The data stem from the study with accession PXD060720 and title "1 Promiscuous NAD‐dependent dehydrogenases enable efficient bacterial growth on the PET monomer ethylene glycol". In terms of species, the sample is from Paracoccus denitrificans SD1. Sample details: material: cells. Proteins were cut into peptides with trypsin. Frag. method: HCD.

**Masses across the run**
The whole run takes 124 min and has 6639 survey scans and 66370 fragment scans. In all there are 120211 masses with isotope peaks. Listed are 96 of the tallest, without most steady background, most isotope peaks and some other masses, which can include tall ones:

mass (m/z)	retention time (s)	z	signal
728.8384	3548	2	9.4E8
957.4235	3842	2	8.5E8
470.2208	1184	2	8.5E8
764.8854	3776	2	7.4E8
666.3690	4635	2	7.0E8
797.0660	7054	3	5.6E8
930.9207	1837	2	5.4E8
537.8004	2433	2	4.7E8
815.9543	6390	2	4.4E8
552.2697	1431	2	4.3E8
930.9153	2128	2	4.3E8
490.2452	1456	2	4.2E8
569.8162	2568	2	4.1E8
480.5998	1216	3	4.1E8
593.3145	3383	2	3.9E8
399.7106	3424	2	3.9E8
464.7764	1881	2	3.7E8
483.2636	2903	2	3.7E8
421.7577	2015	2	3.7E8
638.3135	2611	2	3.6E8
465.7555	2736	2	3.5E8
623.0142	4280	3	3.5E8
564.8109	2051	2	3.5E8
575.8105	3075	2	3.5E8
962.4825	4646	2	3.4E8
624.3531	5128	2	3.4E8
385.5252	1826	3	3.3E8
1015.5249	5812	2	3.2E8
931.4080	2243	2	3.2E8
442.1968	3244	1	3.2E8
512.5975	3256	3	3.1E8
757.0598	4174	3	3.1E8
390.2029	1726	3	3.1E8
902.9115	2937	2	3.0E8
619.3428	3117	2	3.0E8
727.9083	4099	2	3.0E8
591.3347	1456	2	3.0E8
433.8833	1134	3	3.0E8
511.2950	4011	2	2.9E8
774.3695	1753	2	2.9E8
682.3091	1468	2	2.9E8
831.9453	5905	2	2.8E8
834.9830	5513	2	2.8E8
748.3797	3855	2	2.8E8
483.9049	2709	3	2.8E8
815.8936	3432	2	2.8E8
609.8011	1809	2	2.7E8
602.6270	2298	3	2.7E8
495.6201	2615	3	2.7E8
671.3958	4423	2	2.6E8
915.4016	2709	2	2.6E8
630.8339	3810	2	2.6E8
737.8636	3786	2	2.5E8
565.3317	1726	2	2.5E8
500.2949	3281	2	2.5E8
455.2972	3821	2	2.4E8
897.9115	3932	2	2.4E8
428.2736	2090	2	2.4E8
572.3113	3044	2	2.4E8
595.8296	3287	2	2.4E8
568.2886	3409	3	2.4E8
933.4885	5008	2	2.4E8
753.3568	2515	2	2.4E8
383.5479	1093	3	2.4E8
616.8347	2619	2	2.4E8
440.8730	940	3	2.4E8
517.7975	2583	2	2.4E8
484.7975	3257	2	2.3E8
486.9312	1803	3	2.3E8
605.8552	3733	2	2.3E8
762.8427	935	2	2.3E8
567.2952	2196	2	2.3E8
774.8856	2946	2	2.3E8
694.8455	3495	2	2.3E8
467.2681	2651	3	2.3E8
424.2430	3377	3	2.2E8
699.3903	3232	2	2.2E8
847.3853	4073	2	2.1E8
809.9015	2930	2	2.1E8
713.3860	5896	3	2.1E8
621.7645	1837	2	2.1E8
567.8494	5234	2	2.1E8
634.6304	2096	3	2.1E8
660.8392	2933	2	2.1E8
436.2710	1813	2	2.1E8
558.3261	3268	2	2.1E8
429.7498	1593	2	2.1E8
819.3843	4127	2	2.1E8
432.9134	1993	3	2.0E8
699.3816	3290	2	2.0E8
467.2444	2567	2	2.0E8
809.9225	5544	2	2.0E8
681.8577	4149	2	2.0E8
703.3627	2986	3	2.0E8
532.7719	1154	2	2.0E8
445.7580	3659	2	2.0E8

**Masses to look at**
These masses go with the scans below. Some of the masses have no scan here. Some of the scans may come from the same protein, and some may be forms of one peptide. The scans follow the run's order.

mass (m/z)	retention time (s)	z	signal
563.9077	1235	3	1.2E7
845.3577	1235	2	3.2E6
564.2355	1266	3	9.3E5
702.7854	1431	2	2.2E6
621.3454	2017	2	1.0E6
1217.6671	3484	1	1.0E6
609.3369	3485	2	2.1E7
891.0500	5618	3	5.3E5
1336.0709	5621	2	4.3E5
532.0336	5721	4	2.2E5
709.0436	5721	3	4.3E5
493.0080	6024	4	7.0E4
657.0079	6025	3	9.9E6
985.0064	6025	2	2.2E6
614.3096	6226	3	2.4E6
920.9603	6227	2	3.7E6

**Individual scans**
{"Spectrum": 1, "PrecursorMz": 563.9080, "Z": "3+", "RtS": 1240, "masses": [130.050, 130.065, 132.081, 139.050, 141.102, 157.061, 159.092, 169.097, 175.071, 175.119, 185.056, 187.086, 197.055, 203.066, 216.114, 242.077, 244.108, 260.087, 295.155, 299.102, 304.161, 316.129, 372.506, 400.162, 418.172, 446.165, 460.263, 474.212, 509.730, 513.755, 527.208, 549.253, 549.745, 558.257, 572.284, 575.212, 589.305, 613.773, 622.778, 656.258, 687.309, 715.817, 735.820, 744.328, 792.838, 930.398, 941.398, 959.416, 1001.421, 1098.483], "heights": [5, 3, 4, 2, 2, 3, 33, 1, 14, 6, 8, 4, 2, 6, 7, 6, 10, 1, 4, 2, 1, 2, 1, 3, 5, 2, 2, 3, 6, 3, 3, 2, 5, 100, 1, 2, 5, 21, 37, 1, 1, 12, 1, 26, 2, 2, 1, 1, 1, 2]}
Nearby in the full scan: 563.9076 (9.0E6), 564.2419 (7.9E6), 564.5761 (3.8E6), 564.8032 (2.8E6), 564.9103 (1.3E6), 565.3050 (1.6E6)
Assignments:
internal PA-CO	141.102
imm(W)	159.092
internal PA	169.097
a2	175.071
y1	175.119
b2-H2O	185.056
b2	203.066
internal GW-CO	216.114
b3-H2O	242.077
internal GW	244.108
b3	260.087
y4^2+	295.155
y2	304.161
internal WE	316.129
a4	418.172
b4	446.165
y3	460.263
y7^2+	474.212
y8^2+	509.730
internal PANED	527.208
y9-H2O^2+	549.253
y9-NH3^2+	549.745
y9^2+	558.257
b5	575.212
y4	589.305
y10-H2O^2+	613.773
y10^2+	622.778
y5-NH3	687.309
y11^2+	715.817
y12-NH3^2+	735.820
y12^2+	744.328
y7-NH3	930.398
y8-NH3	1001.421
y9-NH3	1098.483
Plausible peptides:
1) DSGWEPANEDERER: high, 99%

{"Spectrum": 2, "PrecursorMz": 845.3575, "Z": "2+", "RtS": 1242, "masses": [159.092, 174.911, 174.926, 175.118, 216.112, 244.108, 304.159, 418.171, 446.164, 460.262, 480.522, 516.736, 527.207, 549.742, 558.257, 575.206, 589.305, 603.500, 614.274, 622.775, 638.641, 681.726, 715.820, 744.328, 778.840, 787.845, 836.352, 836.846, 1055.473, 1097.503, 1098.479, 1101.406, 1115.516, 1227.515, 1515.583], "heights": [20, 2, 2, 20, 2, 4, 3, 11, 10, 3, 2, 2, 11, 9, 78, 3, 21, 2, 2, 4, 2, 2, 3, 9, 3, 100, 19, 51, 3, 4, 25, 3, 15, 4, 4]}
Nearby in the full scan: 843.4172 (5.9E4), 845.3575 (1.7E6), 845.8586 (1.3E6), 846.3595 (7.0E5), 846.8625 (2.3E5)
Same neutral mass as scan 1, in a different charge state and at about the same time. The peaks in common include that scan's y1, y2, y3, y4, y9^2+, y10^2+, y11^2+ and y12^2+.
Assignments:
imm(W)	159.092
y1	175.118
internal GW-CO	216.112
internal GW	244.108
y2	304.159
a4	418.171
b4	446.164
y3	460.262
internal PANED	527.207
y9-NH3^2+	549.742
y9^2+	558.257
b5	575.206
y4	589.305
y10-NH3^2+	614.274
y10^2+	622.775
y11^2+	715.820
y12^2+	744.328
y13-H2O^2+	778.840
y13^2+	787.845
precursor-H2O^2+	836.352
precursor-NH3^2+	836.846
y9-H2O	1097.503
y9-NH3	1098.479
b10	1101.406
y9	1115.516
y10-NH3	1227.515
b13	1515.583
Plausible peptides:
1) DSGWEPANEDERER: high, 99%

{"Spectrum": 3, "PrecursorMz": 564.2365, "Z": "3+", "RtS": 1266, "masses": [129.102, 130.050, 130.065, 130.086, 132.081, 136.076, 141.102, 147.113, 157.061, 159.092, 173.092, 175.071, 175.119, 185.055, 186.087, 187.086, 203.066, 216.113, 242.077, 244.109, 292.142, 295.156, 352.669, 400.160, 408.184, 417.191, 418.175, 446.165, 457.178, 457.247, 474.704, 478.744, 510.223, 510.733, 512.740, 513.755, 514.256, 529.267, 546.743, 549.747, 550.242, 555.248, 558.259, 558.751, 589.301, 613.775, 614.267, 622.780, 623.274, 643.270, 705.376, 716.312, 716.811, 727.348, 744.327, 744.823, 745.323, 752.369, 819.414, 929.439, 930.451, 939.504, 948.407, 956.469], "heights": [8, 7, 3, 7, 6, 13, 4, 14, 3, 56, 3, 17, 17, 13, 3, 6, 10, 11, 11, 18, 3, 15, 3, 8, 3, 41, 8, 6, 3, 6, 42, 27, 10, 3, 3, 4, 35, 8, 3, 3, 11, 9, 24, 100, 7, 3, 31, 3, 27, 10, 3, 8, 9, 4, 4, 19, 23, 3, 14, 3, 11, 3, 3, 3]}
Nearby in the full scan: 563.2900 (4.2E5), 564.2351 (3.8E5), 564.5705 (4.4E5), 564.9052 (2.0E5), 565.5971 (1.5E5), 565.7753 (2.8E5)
Against scan 1, this peptide measures about 0.99 Da heavier. Shared peaks include scan 1's b2, b4, y1, y4 and y4^2+. Shifted by that mass, divided by the ion's charge: scan 1's y7^2+ to 474.704, y8^2+ to 510.223, y9^2+ to 558.751, y10^2+ to 623.274, y11^2+ to 716.312.
Assignments:
imm(W)	159.092
a2	175.071
y1	175.119
b2-H2O	185.055
b2	203.066
internal GW-CO	216.113
b3-H2O	242.077
internal GW	244.109
y4^2+	295.156
y5^2+	352.669
y6-H2O^2+	408.184
y6^2+	417.191
a4	418.175
b4	446.165
y7^2+	474.704
y8^2+	510.223
y9-H2O^2+	549.747
y9-NH3^2+	550.242
y9^2+	558.751
y4	589.301
y10-H2O^2+	614.267
y10^2+	623.274
y11^2+	716.312
y11^2+ M+1	716.811
y12^2+	744.823
y12^2+ M+1	745.323
y7	948.407
Plausible peptides:
1) DSGWEPAN(deam)EDERER: high, 99%

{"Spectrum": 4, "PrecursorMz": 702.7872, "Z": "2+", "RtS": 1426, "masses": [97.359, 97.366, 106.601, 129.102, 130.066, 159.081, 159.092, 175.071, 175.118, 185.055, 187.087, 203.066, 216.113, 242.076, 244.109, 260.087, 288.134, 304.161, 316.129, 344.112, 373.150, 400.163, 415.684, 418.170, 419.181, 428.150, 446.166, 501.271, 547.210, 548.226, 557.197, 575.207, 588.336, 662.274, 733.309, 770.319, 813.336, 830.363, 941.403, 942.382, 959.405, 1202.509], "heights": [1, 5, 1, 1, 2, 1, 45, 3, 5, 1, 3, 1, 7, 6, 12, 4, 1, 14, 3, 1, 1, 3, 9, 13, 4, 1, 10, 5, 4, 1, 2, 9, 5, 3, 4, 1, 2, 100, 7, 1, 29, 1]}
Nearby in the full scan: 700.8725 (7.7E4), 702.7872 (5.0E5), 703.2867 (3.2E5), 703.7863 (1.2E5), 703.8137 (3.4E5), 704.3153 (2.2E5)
Compared with scan 2, the neutral mass is about 285.14 Da lighter. Recurring here: scan 2's b4, b5, y1 and y2. Shifted by that mass, divided by the ion's charge: that scan's y9 to 830.363 (y7 here), y9^2+ to 415.684 (y7^2+ here).
Assignments:
imm(W)	159.092
a2	175.071
y1	175.118
b2-H2O	185.055
b2	203.066
internal GW-CO	216.113
b3-H2O	242.076
internal GW	244.109
b3	260.087
internal WE-CO	288.134
y2	304.161
internal WE	316.129
internal GWE	373.150
y7^2+	415.684
a4	418.170
b4	446.166
a5	547.210
y4	548.226
b5-H2O	557.197
b5	575.207
y5	662.274
y6	733.309
y7-NH3	813.336
y7	830.363
y8-H2O	941.403
y8-NH3	942.382
y8	959.405
y10	1202.509
Plausible peptides:
1) DSGWEPANEDER: high, 99%

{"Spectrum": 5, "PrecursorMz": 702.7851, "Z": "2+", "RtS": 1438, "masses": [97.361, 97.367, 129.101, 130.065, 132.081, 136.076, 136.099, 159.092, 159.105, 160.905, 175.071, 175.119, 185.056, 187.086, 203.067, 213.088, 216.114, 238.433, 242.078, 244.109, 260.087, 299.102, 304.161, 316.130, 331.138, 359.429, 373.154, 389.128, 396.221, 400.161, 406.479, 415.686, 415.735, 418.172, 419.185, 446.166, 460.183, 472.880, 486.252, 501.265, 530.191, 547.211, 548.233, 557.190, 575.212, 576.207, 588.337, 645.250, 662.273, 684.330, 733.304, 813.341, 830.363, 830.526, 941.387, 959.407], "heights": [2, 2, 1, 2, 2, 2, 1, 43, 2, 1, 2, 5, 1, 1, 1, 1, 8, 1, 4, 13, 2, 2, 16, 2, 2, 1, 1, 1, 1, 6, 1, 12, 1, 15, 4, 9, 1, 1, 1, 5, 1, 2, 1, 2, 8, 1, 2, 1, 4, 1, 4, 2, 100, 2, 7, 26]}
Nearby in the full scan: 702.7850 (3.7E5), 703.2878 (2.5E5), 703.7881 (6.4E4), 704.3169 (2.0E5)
Same precursor as scan 4 and at about the same time. Shared peaks include that scan's y1, y2, y4, y5, y6, y7, y7^2+ and y8.
Assignments:
imm(W)	159.092
a2	175.071
y1	175.119
b2-H2O	185.056
b2	203.067
internal GW-CO	216.114
b3-H2O	242.078
internal GW	244.109
b3	260.087
y2	304.161
internal WE	316.130
internal SGW	331.138
y7^2+	415.686
a4	418.172
y3	419.185
b4	446.166
internal SGWE	460.183
a5	547.211
y4	548.233
b5-H2O	557.190
b5	575.212
y5-NH3	645.250
y5	662.273
y6	733.304
y7-NH3	813.341
y7	830.363
y8-H2O	941.387
y8	959.407
Plausible peptides:
1) DSGWEPANEDER: high, 99%

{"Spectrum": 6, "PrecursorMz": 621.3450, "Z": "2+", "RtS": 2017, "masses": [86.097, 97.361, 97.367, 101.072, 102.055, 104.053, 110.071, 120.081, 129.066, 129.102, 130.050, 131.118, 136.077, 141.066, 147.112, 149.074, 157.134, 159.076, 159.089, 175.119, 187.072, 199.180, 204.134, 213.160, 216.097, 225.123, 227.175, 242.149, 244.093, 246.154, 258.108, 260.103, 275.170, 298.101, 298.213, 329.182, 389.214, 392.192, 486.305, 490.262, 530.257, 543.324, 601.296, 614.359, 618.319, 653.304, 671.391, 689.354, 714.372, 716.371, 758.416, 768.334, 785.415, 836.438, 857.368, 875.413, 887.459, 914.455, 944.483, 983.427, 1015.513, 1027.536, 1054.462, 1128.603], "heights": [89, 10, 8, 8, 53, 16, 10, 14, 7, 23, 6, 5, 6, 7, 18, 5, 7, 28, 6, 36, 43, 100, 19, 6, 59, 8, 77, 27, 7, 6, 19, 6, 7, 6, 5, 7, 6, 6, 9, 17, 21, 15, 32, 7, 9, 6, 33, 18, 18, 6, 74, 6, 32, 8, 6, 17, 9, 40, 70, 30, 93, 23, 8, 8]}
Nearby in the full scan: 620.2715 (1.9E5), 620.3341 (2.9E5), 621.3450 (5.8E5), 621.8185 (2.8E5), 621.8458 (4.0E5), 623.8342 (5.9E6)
Assignments:
imm(L/I)	86.097
internal AG-CO	101.072
imm(E)	102.055
internal AG	129.066
internal GE-CO	159.076
y1	175.119
internal GE	187.072
a2	199.180
internal SGA	216.097
b2	227.175
internal AGE	258.108
b3	298.213
y4	486.305
y5	543.324
y6	614.359
y7	671.391
y8	758.416
y9	887.459
y10	944.483
y11	1015.513
y12	1128.603
Plausible peptides:
1) LLAGESGAGPITR: high, 99%
Probably co-isolated: LQWDQGEEGEAQTNAGK [z=3] - y1 147.112, y2 204.134, b2 242.149, y3 275.170, y4 389.214, y5 490.262, y6 618.319, y7 689.354

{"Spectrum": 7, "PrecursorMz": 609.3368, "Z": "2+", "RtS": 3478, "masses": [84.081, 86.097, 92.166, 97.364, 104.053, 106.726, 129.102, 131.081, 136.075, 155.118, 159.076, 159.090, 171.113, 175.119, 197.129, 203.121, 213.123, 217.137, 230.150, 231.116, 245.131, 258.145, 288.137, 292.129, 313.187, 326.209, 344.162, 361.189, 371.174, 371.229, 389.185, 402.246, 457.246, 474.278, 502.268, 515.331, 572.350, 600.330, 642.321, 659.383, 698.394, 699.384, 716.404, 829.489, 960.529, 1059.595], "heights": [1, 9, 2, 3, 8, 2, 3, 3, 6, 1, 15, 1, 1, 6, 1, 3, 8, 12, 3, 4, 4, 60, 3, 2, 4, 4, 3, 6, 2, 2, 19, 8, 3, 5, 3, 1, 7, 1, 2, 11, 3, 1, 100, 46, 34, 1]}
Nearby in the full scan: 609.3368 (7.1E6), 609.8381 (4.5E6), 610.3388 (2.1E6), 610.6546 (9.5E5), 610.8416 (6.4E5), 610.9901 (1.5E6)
Assignments:
imm(L/I)	86.097
imm(M)	104.053
a2	131.081
b2	159.076
internal IG	171.113
y1	175.119
internal VM-CO	203.121
internal MI-CO	217.137
a3	230.150
internal VM	231.116
internal MI	245.131
b3	258.145
internal GVM	288.137
a4	361.189
b4-H2O	371.174
b4	389.185
y4	402.246
b5	502.268
y5	515.331
y6	572.350
precursor-H2O^2+	600.330
y7	659.383
y8-H2O	698.394
y8-NH3	699.384
y8	716.404
y9	829.489
y10	960.529
y11	1059.595
Plausible peptides:
1) TGVMIGSGIGGLR: high, 99%

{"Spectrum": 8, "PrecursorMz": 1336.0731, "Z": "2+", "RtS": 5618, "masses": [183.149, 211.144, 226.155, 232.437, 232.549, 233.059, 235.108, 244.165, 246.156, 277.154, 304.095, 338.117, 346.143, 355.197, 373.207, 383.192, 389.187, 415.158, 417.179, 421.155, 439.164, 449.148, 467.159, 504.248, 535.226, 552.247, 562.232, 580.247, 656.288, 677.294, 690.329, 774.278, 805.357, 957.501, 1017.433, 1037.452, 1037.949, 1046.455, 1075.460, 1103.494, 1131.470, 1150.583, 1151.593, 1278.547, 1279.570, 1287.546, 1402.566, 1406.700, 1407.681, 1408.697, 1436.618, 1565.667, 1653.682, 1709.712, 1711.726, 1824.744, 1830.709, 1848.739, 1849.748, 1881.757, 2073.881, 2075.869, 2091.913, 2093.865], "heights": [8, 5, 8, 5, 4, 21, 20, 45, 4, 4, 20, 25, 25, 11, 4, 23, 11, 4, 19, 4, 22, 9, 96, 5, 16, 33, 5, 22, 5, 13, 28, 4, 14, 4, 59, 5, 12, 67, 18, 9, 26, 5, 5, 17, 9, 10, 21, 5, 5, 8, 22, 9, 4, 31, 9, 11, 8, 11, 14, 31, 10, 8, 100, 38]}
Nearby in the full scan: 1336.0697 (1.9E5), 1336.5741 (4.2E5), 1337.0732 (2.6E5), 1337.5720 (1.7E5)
Assignments:
internal IP-CO	183.149
internal IP	211.144
y2-H2O	226.155
internal CE	233.059
b2	235.108
y2	244.165
internal ACE	304.095
b3	338.117
internal CEI	346.143
y3-H2O	355.197
y3	373.207
internal PLGD	383.192
internal ACEI	417.179
a4	439.164
b4-H2O	449.148
b4	467.159
y4	504.248
a5	552.247
b5-H2O	562.232
b5	580.247
b6	677.294
y5	690.329
internal PDDWME	774.278
y6	805.357
y8	1017.433
y19-H2O^2+	1037.452
y19-NH3^2+	1037.949
y19^2+	1046.455
y9	1131.470
y10	1278.547
y12	1436.618
y13	1565.667
y15	1709.712
y16	1824.744
b18-NH3	1849.748
y17	1881.757
y19-H2O	2073.881
y19	2091.913
Plausible peptides:
1) YACEIPLGDGSEGTFNPDDWMEPK: fairly high, 90%

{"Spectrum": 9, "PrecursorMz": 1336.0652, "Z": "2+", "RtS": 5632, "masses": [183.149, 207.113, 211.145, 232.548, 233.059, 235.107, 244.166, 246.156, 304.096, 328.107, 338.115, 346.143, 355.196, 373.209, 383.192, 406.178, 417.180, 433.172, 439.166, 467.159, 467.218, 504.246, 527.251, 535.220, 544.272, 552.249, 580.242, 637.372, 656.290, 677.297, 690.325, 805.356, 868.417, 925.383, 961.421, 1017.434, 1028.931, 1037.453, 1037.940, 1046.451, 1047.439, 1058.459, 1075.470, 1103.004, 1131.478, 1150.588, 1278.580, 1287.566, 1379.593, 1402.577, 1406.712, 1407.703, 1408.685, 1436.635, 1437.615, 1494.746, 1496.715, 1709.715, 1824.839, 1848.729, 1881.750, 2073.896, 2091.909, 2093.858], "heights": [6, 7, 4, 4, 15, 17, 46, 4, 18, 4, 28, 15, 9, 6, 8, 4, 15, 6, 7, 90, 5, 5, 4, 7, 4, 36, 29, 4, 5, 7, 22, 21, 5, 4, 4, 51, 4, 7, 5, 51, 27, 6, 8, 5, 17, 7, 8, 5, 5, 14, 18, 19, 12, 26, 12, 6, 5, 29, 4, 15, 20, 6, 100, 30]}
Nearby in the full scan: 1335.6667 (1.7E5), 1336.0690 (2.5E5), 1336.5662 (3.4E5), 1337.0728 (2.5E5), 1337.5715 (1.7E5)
Same precursor as scan 8 and at about the same time. Recurring here: scan 8's y6, y8, y9, y12, y15, y17, y19 and y19^2+.
Assignments:
internal IP-CO	183.149
a2	207.113
internal IP	211.145
internal CE	233.059
b2	235.107
y2	244.166
internal ACE	304.096
b3	338.115
internal CEI	346.143
y3-H2O	355.196
y3	373.209
internal PLGD	383.192
internal ACEI	417.180
a4	439.166
b4	467.159
y4	504.246
a5	552.249
b5	580.242
b6	677.297
y5	690.325
y6	805.356
y8	1017.434
y19-H2O^2+	1037.453
y19-NH3^2+	1037.940
y19^2+	1046.451
y20^2+	1103.004
y9	1131.478
y11	1379.593
y12	1436.635
y15	1709.715
y17	1881.750
y19-H2O	2073.896
y19	2091.909
Plausible peptides:
1) YACEIPLGDGSEGTFNPDDWMEPK: fairly high, 90%

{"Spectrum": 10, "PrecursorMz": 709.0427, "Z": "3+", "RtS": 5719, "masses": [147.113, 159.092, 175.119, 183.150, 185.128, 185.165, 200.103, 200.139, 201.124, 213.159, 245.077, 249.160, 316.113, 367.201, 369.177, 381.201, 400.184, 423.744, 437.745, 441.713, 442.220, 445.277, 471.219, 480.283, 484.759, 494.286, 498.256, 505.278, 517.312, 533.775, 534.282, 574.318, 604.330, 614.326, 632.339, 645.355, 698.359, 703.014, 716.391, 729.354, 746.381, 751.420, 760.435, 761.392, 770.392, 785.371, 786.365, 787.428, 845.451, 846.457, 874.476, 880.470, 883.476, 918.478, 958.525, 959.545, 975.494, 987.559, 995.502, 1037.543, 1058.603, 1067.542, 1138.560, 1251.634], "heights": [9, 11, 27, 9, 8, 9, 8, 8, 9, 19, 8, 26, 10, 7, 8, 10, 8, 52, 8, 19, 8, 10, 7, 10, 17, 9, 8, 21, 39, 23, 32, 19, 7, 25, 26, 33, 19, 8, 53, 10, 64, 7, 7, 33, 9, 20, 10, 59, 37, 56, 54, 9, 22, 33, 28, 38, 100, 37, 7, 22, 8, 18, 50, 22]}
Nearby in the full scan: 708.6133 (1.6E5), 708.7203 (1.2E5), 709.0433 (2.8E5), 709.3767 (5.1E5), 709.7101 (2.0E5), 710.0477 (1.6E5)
Assignments:
y1	147.113
internal QA	200.103
b6^2+	381.201
internal AAEQ	400.184
b7^2+	437.745
y4	445.277
b8^2+	494.286
y5	574.318
b10^2+	604.330
b5	614.326
y6	645.355
y7	716.391
b6	761.392
y8-NH3	770.392
y8	787.428
b7	874.476
y9	918.478
y10	975.494
b8	987.559
y11	1138.560
y12	1251.634
Plausible peptides:
1) RKVDDFILYGMAAAEQAVK: high, 99%

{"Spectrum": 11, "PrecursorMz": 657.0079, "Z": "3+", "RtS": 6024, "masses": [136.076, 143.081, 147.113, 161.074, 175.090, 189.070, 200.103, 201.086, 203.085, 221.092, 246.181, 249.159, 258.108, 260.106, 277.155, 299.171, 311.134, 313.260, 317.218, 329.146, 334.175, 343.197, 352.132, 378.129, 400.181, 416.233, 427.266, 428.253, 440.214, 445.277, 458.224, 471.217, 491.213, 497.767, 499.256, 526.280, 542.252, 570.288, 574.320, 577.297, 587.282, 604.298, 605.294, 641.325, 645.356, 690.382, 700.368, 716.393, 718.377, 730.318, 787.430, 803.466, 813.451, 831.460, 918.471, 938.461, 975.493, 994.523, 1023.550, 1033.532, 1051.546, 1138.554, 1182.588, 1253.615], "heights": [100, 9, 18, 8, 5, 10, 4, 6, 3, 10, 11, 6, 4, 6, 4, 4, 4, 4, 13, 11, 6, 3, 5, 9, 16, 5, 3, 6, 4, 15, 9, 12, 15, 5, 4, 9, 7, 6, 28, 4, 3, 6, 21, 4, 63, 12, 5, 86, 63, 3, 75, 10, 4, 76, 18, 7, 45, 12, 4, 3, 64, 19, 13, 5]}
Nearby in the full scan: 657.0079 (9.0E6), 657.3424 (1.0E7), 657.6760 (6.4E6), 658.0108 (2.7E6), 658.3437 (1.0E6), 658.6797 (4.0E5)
Compared with scan 10, the neutral mass is about 156.10 Da lighter. Shared peaks include scan 10's y4, y5, y6, y7, y8, y9, y10 and y11. Moved by the same mass, divided by the ion's charge: that scan's b5 to 458.224 (b4 here), b6 to 605.294 (b5 here), b7 to 718.377 (b6 here), b8 to 831.460 (b7 here), b8^2+ to 416.233 (b7^2+ here).
Assignments:
imm(Y)	136.076
internal AA	143.081
y1	147.113
internal GM-CO	161.074
internal MA-CO	175.090
internal GM	189.070
internal QA	200.103
internal AE	201.086
internal MA	203.085
internal YG	221.092
y2	246.181
internal LY-CO	249.159
internal EQ	258.108
internal GMA	260.106
internal LY	277.155
internal QAV	299.171
internal AEQ-H2O	311.134
y3	317.218
internal AEQ	329.146
internal LYG	334.175
b3	343.197
internal YGM	352.132
internal DDF	378.129
internal AAEQ	400.181
b7^2+	416.233
y4-H2O	427.266
y4-NH3	428.253
b4-H2O	440.214
y4	445.277
b4	458.224
internal DDFI	491.213
b8^2+	497.767
b9^2+	526.280
y5	574.320
a5	577.297
b5-H2O	587.282
b5	605.294
y6	645.356
a6	690.382
b6-H2O	700.368
y7	716.393
b6	718.377
y8	787.430
a7	803.466
b7-H2O	813.451
b7	831.460
y9	918.471
y10	975.493
b8	994.523
a9	1023.550
b9-H2O	1033.532
b9	1051.546
y11	1138.554
b10	1182.588
b11	1253.615
Plausible peptides:
1) KVDDFILYGMAAAEQAVK: high, 99%

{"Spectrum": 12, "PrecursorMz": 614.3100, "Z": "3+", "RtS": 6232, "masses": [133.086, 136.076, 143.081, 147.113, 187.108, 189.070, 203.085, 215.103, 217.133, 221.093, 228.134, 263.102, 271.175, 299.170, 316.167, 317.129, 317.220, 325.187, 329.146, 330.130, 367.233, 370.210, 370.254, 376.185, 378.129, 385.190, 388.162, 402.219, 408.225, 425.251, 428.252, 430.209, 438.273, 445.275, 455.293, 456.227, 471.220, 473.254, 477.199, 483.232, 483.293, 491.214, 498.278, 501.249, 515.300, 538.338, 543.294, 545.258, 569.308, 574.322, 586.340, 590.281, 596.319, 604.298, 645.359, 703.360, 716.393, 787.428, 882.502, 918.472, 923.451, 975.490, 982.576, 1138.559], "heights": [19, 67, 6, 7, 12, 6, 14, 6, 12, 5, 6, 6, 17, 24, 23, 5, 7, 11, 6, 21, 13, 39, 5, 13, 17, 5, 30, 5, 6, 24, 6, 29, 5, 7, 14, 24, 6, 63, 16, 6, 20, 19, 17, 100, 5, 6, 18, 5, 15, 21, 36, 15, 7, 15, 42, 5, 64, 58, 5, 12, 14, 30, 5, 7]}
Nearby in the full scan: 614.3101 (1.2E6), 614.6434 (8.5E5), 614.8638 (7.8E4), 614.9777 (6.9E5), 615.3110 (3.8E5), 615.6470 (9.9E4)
Relative to scan 11, the neutral mass is about 128.09 Da lighter. Recurring here: scan 11's y4, y5, y6, y7, y8, y9, y10 and y11. Moved by the same mass: scan 11's b3 to 215.103 (b2 here), b4 to 330.130 (b3 here), b5 to 477.199 (b4 here), b6 to 590.281 (b5 here), b7 to 703.360 (b6 here).
Assignments:
imm(Y)	136.076
y1	147.113
a2	187.108
b2	215.103
internal QAV	299.170
y3	317.220
internal AEQ	329.146
b3	330.130
internal DFI	376.185
internal DDF	378.129
y4-NH3	428.252
y4	445.275
b4	477.199
internal DDFI	491.214
y5	574.322
b5	590.281
y6	645.359
b6	703.360
y7	716.393
y8	787.428
y9	918.472
b8	923.451
y10	975.490
y11	1138.559
Plausible peptides:
1) VDDFILYGMAAAEQAVK: high, 99%

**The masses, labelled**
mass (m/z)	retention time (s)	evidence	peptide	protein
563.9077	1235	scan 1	DSGWEPANEDERER	3-oxoacyl-[acyl-carrier-protein] synthase 2 (A1B644)
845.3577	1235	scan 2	DSGWEPANEDERER	3-oxoacyl-[acyl-carrier-protein] synthase 2 (A1B644)
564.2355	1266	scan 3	DSGWEPAN(deam)EDERER	3-oxoacyl-[acyl-carrier-protein] synthase 2 (A1B644)
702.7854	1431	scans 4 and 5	DSGWEPANEDER	3-oxoacyl-[acyl-carrier-protein] synthase 2 (A1B644)
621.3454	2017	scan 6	LLAGESGAGPITR	3-oxoacyl-[acyl-carrier-protein] synthase 2 (A1B644)
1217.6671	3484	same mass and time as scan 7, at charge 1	TGVMIGSGIGGLR	3-oxoacyl-[acyl-carrier-protein] synthase 2 (A1B644)
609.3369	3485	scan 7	TGVMIGSGIGGLR	3-oxoacyl-[acyl-carrier-protein] synthase 2 (A1B644)
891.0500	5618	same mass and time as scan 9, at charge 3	YACEIPLGDGSEGTFNPDDWMEPK	3-oxoacyl-[acyl-carrier-protein] synthase 2 (A1B644)
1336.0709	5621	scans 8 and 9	YACEIPLGDGSEGTFNPDDWMEPK	3-oxoacyl-[acyl-carrier-protein] synthase 2 (A1B644)
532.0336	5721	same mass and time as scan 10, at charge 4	RKVDDFILYGMAAAEQAVK	3-oxoacyl-[acyl-carrier-protein] synthase 2 (A1B644)
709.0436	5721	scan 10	RKVDDFILYGMAAAEQAVK	3-oxoacyl-[acyl-carrier-protein] synthase 2 (A1B644)
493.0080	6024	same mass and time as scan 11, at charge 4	KVDDFILYGMAAAEQAVK	3-oxoacyl-[acyl-carrier-protein] synthase 2 (A1B644)
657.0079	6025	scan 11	KVDDFILYGMAAAEQAVK	3-oxoacyl-[acyl-carrier-protein] synthase 2 (A1B644)
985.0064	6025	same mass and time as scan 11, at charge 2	KVDDFILYGMAAAEQAVK	3-oxoacyl-[acyl-carrier-protein] synthase 2 (A1B644)
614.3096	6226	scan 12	VDDFILYGMAAAEQAVK	3-oxoacyl-[acyl-carrier-protein] synthase 2 (A1B644)
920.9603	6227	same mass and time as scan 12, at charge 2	VDDFILYGMAAAEQAVK	3-oxoacyl-[acyl-carrier-protein] synthase 2 (A1B644)

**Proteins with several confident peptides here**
- Scans 1, 2, 3, 4, 5, 6, 7, 8, 9, 10, 11 and 12: 8 peptides of 3-oxoacyl-[acyl-carrier-protein] synthase 2 (Pden_2904, A1B644). These scans cover residues 26-38, 48-71 and 74-119 of its 420 residues.